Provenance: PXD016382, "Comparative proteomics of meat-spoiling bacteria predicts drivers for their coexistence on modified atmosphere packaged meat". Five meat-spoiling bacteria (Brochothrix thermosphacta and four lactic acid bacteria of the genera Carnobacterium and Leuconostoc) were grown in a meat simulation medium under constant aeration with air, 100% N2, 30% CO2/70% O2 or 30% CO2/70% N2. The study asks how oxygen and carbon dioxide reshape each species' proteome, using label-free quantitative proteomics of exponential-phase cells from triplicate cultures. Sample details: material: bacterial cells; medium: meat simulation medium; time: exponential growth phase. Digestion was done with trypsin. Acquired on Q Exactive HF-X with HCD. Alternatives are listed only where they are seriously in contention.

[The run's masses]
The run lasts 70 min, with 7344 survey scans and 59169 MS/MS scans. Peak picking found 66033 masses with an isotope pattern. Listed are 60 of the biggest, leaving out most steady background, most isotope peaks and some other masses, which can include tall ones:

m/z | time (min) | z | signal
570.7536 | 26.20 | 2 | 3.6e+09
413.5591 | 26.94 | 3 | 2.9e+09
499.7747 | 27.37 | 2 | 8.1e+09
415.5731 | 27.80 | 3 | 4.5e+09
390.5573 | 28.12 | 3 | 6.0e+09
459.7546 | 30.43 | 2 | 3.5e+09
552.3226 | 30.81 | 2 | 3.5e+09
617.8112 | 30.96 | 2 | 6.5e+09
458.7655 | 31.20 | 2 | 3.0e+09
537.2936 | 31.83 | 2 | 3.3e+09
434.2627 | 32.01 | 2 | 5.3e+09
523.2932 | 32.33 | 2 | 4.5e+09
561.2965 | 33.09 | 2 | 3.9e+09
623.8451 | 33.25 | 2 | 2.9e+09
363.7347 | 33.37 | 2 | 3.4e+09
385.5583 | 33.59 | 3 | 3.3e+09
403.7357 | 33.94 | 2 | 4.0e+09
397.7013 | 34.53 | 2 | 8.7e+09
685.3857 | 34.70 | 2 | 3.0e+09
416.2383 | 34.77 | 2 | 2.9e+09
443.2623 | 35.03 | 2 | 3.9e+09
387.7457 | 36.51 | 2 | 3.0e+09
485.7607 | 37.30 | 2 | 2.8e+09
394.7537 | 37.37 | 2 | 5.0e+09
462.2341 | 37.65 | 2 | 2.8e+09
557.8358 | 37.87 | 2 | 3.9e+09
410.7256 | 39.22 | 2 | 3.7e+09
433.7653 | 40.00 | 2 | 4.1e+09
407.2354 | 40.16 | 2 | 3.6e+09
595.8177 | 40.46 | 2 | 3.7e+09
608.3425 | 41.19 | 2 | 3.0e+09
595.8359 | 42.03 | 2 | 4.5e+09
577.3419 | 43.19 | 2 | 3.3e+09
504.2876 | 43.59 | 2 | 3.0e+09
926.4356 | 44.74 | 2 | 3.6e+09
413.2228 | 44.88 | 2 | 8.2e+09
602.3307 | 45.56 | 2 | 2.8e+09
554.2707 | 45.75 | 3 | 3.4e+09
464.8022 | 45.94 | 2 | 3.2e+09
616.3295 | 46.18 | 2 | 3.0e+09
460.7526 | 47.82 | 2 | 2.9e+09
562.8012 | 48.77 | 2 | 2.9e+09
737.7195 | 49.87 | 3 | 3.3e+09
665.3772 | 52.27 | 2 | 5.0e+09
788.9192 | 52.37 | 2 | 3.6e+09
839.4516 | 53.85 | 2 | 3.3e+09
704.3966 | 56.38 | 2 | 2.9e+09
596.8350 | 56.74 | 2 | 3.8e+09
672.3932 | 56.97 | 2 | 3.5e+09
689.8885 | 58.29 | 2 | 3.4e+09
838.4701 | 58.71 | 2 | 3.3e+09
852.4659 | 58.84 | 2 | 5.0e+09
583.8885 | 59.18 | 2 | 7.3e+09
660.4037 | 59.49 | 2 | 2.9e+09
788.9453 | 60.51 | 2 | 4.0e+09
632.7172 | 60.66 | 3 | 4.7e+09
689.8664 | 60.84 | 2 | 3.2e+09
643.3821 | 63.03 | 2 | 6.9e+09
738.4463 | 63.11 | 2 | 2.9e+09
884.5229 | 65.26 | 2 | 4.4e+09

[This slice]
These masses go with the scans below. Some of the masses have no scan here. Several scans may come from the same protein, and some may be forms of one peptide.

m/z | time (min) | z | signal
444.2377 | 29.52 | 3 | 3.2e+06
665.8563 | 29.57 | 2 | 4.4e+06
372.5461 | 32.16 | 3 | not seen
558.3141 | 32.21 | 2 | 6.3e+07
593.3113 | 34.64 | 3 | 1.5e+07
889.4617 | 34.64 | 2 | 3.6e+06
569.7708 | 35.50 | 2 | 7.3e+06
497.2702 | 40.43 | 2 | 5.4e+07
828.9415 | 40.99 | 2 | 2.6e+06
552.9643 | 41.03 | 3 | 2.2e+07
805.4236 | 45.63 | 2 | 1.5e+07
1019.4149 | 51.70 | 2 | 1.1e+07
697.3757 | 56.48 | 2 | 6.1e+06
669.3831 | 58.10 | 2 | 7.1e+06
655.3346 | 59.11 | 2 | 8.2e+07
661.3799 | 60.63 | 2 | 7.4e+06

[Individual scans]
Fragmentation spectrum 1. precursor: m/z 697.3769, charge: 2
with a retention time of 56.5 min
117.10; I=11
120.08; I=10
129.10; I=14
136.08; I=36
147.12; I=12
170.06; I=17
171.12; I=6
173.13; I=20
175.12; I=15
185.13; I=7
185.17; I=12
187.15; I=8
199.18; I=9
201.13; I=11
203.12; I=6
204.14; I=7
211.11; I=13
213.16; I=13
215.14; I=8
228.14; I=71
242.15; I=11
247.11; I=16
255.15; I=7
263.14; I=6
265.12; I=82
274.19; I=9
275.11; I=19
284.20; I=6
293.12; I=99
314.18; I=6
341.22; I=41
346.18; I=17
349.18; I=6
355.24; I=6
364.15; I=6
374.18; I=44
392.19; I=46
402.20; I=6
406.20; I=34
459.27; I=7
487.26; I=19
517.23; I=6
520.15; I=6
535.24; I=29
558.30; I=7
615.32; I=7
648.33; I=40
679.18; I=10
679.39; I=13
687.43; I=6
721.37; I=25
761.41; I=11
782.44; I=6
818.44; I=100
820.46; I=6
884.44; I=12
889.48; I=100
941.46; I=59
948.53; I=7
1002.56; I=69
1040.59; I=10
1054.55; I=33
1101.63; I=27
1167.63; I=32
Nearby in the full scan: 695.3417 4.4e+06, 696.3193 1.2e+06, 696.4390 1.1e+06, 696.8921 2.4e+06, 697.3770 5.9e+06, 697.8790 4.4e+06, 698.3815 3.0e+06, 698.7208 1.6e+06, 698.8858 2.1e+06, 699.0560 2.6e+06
What each peak is: y1 = 147.12 | y3 = 349.18 | y4 = 406.20 | y5 = 535.24 | y6 = 648.33 | y7 = 761.41 | y8 = 818.44 | y9 = 889.48 | y10 = 1002.56 | y11 = 1101.63 | b2 = 293.12 | b3 = 392.19 | y1-H2O = 129.10 | y5-H2O = 517.23 | b2-H2O = 275.11 | b3-H2O = 374.18 | b4-H2O = 487.26 | b5-H2O = 558.30 | b6-H2O = 615.32 | a2 = 265.12 | int(GI) = 171.12 | int(LA) = 185.13 | int(VL-CO) = 185.17 | int(VL) = 213.16 | int(LAG) = 242.15 | int(YV) = 263.14 | int(VLA) = 284.20 | int(VLAG) = 341.22 | int(LAGI) = 355.24 | Y immonium = 136.08
Proposed sequence: EYVLAGILEGSDK 0.99

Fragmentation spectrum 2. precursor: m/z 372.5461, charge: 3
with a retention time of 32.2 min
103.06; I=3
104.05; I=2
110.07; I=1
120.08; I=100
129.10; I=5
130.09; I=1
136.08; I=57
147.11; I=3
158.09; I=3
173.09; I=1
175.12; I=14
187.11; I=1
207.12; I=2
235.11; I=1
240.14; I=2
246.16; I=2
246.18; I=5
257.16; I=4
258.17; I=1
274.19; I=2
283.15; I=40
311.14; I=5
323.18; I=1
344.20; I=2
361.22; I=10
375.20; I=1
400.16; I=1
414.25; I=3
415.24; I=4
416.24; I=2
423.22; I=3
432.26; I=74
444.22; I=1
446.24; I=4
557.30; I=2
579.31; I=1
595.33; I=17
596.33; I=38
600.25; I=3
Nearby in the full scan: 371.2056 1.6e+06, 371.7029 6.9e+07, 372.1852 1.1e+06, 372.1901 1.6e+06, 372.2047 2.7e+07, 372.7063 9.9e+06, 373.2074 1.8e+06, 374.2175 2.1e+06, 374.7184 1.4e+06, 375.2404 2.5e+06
What each peak is: y1 = 175.12 | y2 = 246.16 | y3 = 375.20 | y4 = 446.24 | b4 = 444.22 | b5 = 557.30 | y1-NH3 = 158.09
Proposed sequence: KADELIAEAR 0.90

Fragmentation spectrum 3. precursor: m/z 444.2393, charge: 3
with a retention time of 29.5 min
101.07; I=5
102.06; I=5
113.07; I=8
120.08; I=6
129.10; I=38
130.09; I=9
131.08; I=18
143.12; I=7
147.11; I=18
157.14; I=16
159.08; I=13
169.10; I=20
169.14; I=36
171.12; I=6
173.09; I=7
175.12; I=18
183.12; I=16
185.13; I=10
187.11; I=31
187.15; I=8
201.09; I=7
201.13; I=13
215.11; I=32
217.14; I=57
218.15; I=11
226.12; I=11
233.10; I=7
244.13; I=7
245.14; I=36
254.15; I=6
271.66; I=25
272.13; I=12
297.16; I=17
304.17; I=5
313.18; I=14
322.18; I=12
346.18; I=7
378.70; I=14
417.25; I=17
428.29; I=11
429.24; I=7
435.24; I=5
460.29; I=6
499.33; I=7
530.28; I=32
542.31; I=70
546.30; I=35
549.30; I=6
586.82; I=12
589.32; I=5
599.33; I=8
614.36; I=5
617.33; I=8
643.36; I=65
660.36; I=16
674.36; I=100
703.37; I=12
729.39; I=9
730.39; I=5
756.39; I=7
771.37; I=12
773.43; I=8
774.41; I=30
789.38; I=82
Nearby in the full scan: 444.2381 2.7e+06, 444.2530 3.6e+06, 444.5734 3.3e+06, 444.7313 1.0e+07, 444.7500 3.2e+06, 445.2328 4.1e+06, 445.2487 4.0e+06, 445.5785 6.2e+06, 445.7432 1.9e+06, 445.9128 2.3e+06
What each peak is: y1 = 147.11 | y2 = 218.15 | y4 = 428.29 | y5 = 499.33 | y6 = 614.36 | y7 = 729.39 | y8²⁺ = 429.24 | y10²⁺ = 530.28 | y11²⁺ = 586.82 | b2 = 159.08 | y1-H2O = 129.10 | y1-NH3 = 130.09 | y2-NH3 = 201.13 | b3-H2O = 254.15 | a2 = 131.08
Proposed sequence: GTISDKDDAPLAK 0.90
Likely also present: IMTPAQAR (2+), giving y1 = 175.12 | b2 = 245.14 | b3 = 346.18 | y5 = 542.31 | y6 = 643.36 | y7 = 774.41

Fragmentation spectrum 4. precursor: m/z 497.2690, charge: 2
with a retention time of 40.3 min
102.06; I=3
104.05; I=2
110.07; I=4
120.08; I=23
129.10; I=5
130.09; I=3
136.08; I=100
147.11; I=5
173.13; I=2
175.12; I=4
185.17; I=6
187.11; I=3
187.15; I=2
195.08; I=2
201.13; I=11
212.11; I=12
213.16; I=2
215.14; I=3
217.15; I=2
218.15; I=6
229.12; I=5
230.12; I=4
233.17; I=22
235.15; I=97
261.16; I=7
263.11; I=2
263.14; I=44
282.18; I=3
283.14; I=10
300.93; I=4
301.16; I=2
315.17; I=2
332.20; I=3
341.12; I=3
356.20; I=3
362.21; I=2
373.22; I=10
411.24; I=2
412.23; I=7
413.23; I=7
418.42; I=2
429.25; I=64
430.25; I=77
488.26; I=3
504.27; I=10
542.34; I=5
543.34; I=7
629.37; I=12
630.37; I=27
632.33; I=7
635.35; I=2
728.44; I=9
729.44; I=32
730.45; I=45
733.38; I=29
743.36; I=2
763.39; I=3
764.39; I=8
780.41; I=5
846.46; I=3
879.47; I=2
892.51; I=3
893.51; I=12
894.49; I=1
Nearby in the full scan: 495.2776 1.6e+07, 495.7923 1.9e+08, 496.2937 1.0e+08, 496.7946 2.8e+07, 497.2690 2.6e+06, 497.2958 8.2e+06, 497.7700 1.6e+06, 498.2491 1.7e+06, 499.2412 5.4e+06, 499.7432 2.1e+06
What each peak is: y1 = 175.12 | y3 = 373.22 | y4 = 504.27 | y5 = 632.33 | y6 = 733.38 | y7 = 846.46 | b2 = 261.16 | b3 = 362.21 | y3-NH3 = 356.20 | a2 = 233.17 | p-H2O²⁺ = 488.26 | M immonium = 104.05 | F immonium = 120.08
Proposed sequence: FLTQMPTR 0.90
Likely also present: VYVSIPNAK (2+), giving y1 = 147.11 | y2 = 218.15 | b2 = 263.14 | y3 = 332.20 | y4 = 429.25 | y5 = 542.34 | y6 = 629.37 | y7 = 728.44

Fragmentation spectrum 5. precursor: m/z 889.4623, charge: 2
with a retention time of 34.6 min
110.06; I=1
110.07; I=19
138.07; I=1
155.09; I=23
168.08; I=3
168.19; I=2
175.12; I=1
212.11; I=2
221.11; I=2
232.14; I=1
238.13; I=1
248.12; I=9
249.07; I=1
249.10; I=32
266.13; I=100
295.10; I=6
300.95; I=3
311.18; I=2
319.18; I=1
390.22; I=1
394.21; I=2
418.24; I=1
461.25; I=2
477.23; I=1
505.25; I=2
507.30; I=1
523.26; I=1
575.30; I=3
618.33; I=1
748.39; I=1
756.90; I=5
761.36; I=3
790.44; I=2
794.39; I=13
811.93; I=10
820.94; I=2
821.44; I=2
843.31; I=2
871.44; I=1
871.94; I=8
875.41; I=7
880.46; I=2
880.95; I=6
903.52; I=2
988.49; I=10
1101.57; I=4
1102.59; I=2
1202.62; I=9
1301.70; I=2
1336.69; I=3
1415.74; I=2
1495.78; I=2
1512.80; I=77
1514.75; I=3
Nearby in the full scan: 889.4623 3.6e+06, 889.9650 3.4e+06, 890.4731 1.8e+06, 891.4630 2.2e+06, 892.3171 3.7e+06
What each peak is: y1 = 175.12 | y2 = 232.14 | y3 = 319.18 | y4 = 390.22 | y5 = 461.25 | y6 = 575.30 | y8 = 761.36 | y9 = 875.41 | y10 = 988.49 | y11 = 1101.57 | y12 = 1202.62 | y13 = 1301.70 | y14 = 1415.74 | y15 = 1512.80 | y15²⁺ = 756.90 | y16²⁺ = 820.94 | b2 = 266.13 | b4 = 477.23 | b7 = 790.44 | b8 = 903.52 | y15-NH3 = 1495.78 | y15-NH3²⁺ = 748.39 | y16-H2O²⁺ = 811.93 | b2-H2O = 248.12 | b2-NH3 = 249.10 | a2 = 238.13 | p-H2O²⁺ = 880.46 | p-NH3²⁺ = 880.95 | int(PN) = 212.11 | int(PNV) = 311.18 | H immonium = 110.07 | y16²⁺+i = 821.44
Proposed sequence: HQPNVTIINGENAASGR 0.99

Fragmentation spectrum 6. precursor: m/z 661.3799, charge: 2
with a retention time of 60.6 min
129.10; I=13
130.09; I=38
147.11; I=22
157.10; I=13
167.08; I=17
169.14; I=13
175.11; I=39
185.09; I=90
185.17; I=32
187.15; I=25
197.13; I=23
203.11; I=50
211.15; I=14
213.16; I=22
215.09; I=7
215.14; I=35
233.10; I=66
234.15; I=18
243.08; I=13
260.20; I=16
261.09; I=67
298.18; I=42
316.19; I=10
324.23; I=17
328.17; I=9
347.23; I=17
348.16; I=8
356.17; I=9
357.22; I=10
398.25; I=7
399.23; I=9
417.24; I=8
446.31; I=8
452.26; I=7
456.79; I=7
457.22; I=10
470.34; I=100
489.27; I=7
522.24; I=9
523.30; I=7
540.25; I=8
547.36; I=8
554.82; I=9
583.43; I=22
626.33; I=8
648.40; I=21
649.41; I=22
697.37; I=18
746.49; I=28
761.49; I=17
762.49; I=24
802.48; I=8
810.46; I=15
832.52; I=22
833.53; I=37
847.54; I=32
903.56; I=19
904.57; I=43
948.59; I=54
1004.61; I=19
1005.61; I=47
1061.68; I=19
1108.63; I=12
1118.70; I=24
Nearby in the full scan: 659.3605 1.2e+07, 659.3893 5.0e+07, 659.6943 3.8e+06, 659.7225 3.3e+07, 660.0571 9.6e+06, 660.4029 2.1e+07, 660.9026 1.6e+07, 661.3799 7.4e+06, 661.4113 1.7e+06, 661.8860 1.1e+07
What each peak is: y1 = 147.11 | y2 = 260.20 | y4 = 470.34 | y5 = 583.43 | y6 = 746.49 | y7 = 847.54 | y8 = 948.59 | y9 = 1061.68 | b2 = 261.09 | y1-H2O = 129.10 | y1-NH3 = 130.09 | b2-H2O = 243.08 | b3-H2O = 356.17 | b4-H2O = 457.22 | a2 = 233.10 | int(LPL) = 324.23
Proposed sequence: EMITTYLPLLK 0.90
Likely also present: TTLTAAITTVLSK (2+), giving b2 = 203.11 | y2 = 234.15 | b3 = 316.19 | y3 = 347.23 | b4 = 417.24 | y4 = 446.31 | y5 = 547.36 | y6 = 648.40 | y7 = 761.49 | y8 = 832.52 | y9 = 903.56 | y10 = 1004.61

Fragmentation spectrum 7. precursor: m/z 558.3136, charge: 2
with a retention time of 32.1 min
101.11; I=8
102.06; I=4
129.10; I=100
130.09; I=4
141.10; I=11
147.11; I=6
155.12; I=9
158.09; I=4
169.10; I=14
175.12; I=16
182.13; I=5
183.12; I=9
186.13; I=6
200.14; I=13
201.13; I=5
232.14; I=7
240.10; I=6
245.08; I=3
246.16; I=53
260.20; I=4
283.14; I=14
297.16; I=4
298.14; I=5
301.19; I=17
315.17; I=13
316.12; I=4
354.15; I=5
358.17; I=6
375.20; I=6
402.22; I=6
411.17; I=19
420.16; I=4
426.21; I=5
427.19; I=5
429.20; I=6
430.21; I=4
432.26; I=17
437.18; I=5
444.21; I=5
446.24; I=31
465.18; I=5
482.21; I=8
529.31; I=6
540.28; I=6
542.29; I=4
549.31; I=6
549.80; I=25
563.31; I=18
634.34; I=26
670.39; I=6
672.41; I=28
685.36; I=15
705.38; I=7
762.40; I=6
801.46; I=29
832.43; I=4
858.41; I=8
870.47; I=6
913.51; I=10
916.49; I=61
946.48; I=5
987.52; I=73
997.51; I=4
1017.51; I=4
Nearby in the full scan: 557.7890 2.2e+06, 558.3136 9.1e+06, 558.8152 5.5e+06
Same neutral mass as scan 2, in a different charge state and at about the same time. The peaks in common include scan 2's b4, y1, y2, y3 and y4.
What each peak is: y1 = 175.12 | y2 = 246.16 | y3 = 375.20 | y4 = 446.24 | y6 = 672.41 | y7 = 801.46 | y8 = 916.49 | y9 = 987.52 | b2 = 200.14 | b3 = 315.17 | b4 = 444.21 | b6 = 670.39 | b8 = 870.47 | y1-NH3 = 158.09 | b2-H2O = 182.13 | b2-NH3 = 183.12 | b3-H2O = 297.16 | b3-NH3 = 298.14 | b4-H2O = 426.21 | b4-NH3 = 427.19 | a1 = 101.11 | p-H2O²⁺ = 549.31 | p-NH3²⁺ = 549.80 | int(DE) = 245.08 | int(ADE) = 316.12 | int(DEL) = 358.17 | int(ADEL) = 429.20 | E immonium = 102.06
Proposed sequence: KADELIAEAR 0.99

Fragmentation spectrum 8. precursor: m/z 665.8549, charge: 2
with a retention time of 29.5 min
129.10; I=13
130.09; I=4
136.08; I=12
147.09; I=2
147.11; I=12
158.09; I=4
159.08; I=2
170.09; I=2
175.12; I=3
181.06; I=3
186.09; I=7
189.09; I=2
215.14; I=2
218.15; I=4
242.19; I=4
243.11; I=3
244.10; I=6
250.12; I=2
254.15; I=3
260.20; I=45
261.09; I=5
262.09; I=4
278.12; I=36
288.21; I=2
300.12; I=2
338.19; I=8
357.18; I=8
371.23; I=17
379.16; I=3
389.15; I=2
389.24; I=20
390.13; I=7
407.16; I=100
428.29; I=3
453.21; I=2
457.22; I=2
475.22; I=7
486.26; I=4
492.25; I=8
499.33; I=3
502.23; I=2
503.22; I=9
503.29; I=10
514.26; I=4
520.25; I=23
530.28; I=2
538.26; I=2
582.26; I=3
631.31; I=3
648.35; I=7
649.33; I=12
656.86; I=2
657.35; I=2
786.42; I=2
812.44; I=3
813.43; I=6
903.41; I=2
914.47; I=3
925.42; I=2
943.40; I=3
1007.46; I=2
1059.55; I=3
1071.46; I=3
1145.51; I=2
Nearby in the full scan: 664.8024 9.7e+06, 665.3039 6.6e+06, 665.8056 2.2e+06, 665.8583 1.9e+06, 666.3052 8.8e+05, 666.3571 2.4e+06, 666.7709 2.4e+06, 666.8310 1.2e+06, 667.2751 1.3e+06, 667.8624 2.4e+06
Same neutral mass as scan 3, at another charge and at about the same time. Recurring here: that scan's b2, y1, y2, y4, y5 and y10²⁺.
What each peak is: y1 = 147.11 | y2 = 218.15 | y4 = 428.29 | y5 = 499.33 | y10 = 1059.55 | y10²⁺ = 530.28 | b2 = 159.08 | b9 = 903.41 | y1-H2O = 129.10 | y1-NH3 = 130.09 | b3-H2O = 254.15 | p-H2O²⁺ = 656.86 | p-H2O²⁺+i = 657.35
Proposed sequence: GTISDKDDAPLAK 0.90
Likely also present: NM[Oxidation]QDM[Oxidation]VEDYR (2+), giving y1 = 175.12 | b2 = 262.09 | y2 = 338.19 | y3 = 453.21 | y4 = 582.26 | y7 = 943.40 | y8 = 1071.46

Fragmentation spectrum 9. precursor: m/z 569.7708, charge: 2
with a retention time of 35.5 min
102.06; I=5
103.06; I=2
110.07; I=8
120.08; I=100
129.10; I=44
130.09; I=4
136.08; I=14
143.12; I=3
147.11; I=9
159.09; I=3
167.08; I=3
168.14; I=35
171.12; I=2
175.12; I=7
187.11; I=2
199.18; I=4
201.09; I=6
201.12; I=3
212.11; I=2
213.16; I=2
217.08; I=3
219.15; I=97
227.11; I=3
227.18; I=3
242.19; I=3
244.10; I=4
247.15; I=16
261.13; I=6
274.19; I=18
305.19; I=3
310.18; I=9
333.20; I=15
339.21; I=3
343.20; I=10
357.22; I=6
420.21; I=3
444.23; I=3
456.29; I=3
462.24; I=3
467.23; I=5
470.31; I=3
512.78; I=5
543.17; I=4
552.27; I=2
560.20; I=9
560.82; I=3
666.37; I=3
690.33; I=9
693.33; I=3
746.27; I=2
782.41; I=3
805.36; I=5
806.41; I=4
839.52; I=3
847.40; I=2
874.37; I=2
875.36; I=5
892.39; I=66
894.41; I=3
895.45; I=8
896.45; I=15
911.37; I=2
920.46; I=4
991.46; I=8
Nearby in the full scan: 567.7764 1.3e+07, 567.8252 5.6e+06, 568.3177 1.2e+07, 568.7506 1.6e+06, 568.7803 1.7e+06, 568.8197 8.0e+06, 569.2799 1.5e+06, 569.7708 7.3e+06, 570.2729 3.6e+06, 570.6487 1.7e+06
What each peak is: y1 = 147.11 | y2 = 333.20 | y3 = 462.24 | y5 = 690.33 | y6 = 805.36 | y7 = 892.39 | y8 = 991.46 | b2 = 247.15 | y1-H2O = 129.10 | y1-NH3 = 130.09 | y3-H2O = 444.23 | y7-H2O = 874.37 | y7-NH3 = 875.36 | a2 = 219.15 | int(VS) = 187.11 | int(NE) = 244.10 | E immonium = 102.06 | F immonium = 120.08 | W immonium = 159.09
Proposed sequence: FVSDNNEWK 0.99

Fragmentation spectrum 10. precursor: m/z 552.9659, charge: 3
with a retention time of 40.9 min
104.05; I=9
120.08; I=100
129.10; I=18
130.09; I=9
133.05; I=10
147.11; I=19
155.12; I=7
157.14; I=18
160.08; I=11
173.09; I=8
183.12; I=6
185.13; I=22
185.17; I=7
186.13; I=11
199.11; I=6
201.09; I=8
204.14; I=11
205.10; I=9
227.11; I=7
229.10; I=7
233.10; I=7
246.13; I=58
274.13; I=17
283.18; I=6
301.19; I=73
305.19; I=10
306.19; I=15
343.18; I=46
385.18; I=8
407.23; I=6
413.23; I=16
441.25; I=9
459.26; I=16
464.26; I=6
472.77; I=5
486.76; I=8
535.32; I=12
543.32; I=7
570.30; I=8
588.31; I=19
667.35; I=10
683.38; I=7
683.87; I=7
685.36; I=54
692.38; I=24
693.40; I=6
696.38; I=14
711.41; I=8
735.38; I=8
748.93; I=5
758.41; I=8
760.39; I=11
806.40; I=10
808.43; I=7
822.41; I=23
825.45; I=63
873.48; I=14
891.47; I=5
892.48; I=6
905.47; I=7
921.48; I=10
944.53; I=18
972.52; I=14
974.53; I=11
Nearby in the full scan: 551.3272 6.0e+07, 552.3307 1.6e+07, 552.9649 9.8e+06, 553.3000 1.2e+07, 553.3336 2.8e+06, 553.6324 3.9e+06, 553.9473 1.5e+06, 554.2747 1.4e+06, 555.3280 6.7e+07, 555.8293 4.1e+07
What each peak is: y1 = 147.11 | y2 = 204.14 | y3 = 301.19 | y5 = 459.26 | y6 = 588.31 | y7 = 685.36 | y7²⁺ = 343.18 | y13²⁺ = 692.38 | y14²⁺ = 748.93 | b2 = 274.13 | b4 = 543.32 | b6 = 711.41 | b7 = 825.45 | b7²⁺ = 413.23 | b8 = 972.52 | b8²⁺ = 486.76 | y1-H2O = 129.10 | y1-NH3 = 130.09 | y2-H2O = 186.13 | y3-H2O = 283.18 | y5-H2O = 441.25 | y6-H2O = 570.30 | y7-H2O = 667.35 | y13-H2O²⁺ = 683.38 | y13-NH3²⁺ = 683.87 | b7-NH3 = 808.43 | a1 = 133.05 | a2 = 246.13 | a8 = 944.53 | int(TP) = 199.11 | int(PE) = 227.11 | int(PEGT) = 385.18 | F immonium = 120.08
Proposed sequence: C[Carbamidomethyl]LIRPANFPEGTPGK 0.99

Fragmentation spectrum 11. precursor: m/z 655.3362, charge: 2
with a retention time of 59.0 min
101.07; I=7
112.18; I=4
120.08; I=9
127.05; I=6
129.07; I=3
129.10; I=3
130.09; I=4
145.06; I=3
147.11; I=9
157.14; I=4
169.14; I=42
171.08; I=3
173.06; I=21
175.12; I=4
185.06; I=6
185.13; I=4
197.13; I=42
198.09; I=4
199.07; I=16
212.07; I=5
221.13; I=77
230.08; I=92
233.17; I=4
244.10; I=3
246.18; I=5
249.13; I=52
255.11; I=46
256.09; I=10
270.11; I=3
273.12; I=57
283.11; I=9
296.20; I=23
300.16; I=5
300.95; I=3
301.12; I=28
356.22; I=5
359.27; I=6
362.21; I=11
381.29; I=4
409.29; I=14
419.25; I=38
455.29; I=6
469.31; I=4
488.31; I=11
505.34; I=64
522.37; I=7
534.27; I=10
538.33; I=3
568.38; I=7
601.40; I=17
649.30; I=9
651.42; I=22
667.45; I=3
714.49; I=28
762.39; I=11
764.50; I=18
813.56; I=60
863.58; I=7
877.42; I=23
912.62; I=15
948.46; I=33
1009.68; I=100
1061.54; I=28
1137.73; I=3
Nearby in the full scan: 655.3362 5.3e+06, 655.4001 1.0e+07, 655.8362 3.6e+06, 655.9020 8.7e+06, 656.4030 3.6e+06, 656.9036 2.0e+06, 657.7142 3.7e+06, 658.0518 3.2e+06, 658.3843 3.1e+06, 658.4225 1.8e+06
What each peak is: y1 = 175.12 | y3 = 419.25 | y4 = 534.27 | y5 = 649.30 | y6 = 762.39 | y7 = 877.42 | y8 = 948.46 | y9 = 1061.54 | b2 = 249.13 | b3 = 362.21 | a2 = 221.13 | int(LAD) = 300.16 | F immonium = 120.08
Proposed sequence: TFLADLDDPFR 0.99
Likely also present: GDGAPVVIIELVK (2+), giving y1 = 147.11 | b2 = 173.06 | b3 = 230.08 | y2 = 246.18 | b4 = 301.12 | y3 = 359.27 | y4 = 488.31 | y5 = 601.40 | y6 = 714.49 | y7 = 813.56 | y8 = 912.62 | y9 = 1009.68 | y11 = 1137.73

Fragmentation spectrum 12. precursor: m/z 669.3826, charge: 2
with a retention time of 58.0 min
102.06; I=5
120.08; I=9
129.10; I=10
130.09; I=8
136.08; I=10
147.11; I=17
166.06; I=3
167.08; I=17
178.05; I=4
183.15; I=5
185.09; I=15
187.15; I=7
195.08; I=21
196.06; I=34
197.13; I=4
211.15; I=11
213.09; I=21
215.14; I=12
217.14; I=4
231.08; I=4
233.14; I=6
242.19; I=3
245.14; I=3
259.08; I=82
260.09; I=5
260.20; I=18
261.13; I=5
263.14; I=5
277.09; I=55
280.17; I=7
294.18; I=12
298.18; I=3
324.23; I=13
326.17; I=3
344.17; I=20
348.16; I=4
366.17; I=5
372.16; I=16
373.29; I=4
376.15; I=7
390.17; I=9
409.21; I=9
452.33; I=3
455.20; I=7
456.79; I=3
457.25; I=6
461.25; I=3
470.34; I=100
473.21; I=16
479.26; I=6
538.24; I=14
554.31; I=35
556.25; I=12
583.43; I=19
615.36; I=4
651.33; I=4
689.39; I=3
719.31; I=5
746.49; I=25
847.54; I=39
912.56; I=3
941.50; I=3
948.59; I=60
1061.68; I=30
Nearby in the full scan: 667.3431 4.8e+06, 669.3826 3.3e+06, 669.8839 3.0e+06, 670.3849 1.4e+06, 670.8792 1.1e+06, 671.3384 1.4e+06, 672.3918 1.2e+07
Compared with scan 6, this peptide measures about 16.01 Da heavier. The peaks in common include scan 6's y1, y2, y4, y5, y6, y7, y8 and y9.
What each peak is: y1 = 147.11 | y2 = 260.20 | y3 = 373.29 | y4 = 470.34 | y5 = 583.43 | y6 = 746.49 | y7 = 847.54 | y8 = 948.59 | y9 = 1061.68 | b2 = 277.09 | b3 = 390.17 | y1-H2O = 129.10 | y1-NH3 = 130.09 | y2-H2O = 242.19 | y4-H2O = 452.33 | b2-CH4SO = 213.09 | b2-H2O = 259.08 | b3-CH4SO = 326.17 | b3-H2O = 372.16 | b4-H2O = 473.21 | a1 = 102.06 | int(LP-CO) = 183.15 | int(IT-CO) = 187.15 | int(IT-H2O) = 197.13 | int(LP) = 211.15 | int(IT) = 215.14 | int(M[Oxidation]I-CO) = 233.14 | int(M[Oxidation]I) = 261.13 | int(LPL) = 324.23 | int(TTY-H2O) = 348.16 | int(TTY) = 366.17 | int(ITTY) = 479.26 | Y immonium = 136.08
Proposed sequence: EM[Oxidation]ITTYLPLLK 0.99

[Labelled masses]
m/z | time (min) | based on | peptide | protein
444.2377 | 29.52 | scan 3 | GTISDKDDAPLAK | Penicillin-binding transpeptidase domain-containing protein (A0A1D2KUQ2)
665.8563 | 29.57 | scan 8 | GTISDKDDAPLAK | Penicillin-binding transpeptidase domain-containing protein (A0A1D2KUQ2)
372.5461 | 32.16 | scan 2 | KADELIAEAR | pdeB
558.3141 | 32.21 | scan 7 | KADELIAEAR | pdeB
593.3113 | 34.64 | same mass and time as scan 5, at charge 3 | HQPNVTIINGENAASGR | pdeB
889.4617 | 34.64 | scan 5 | HQPNVTIINGENAASGR | pdeB
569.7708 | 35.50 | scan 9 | FVSDNNEWK | Penicillin-binding transpeptidase domain-containing protein (A0A1D2KUQ2)
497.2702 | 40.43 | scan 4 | FLTQMPTR | pdeB
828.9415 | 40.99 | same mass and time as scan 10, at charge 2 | C[Carbamidomethyl]LIRPANFPEGTPGK | pdeB
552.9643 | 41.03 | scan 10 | C[Carbamidomethyl]LIRPANFPEGTPGK | pdeB
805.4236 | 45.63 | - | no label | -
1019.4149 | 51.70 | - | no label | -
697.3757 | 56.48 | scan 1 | EYVLAGILEGSDK | Penicillin-binding transpeptidase domain-containing protein (A0A1D2KUQ2)
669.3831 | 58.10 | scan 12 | EM[Oxidation]ITTYLPLLK | pdeB
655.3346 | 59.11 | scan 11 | TFLADLDDPFR | pdeB
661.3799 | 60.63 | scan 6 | EMITTYLPLLK | pdeB

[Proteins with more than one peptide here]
- Scans 1, 3, 8 and 9: 3 peptides of Penicillin-binding transpeptidase domain-containing protein (BTBSAS_150067, A0A1D2KUQ2). These scans cover residues 135-143, 171-183 and 573-585 of its 604 residues.
- Scans 2, 4, 5, 6, 7, 10, 11 and 12: 6 peptides of 2'3' and 3'5' cyclic nucleotide monophosphates phosphodiesterase involved in biofilm formation (pdeB, A0A1D2KHD5). These scans cover residues 16-26, 29-45, 84-98, 119-139 and 217-224 of its 266 residues.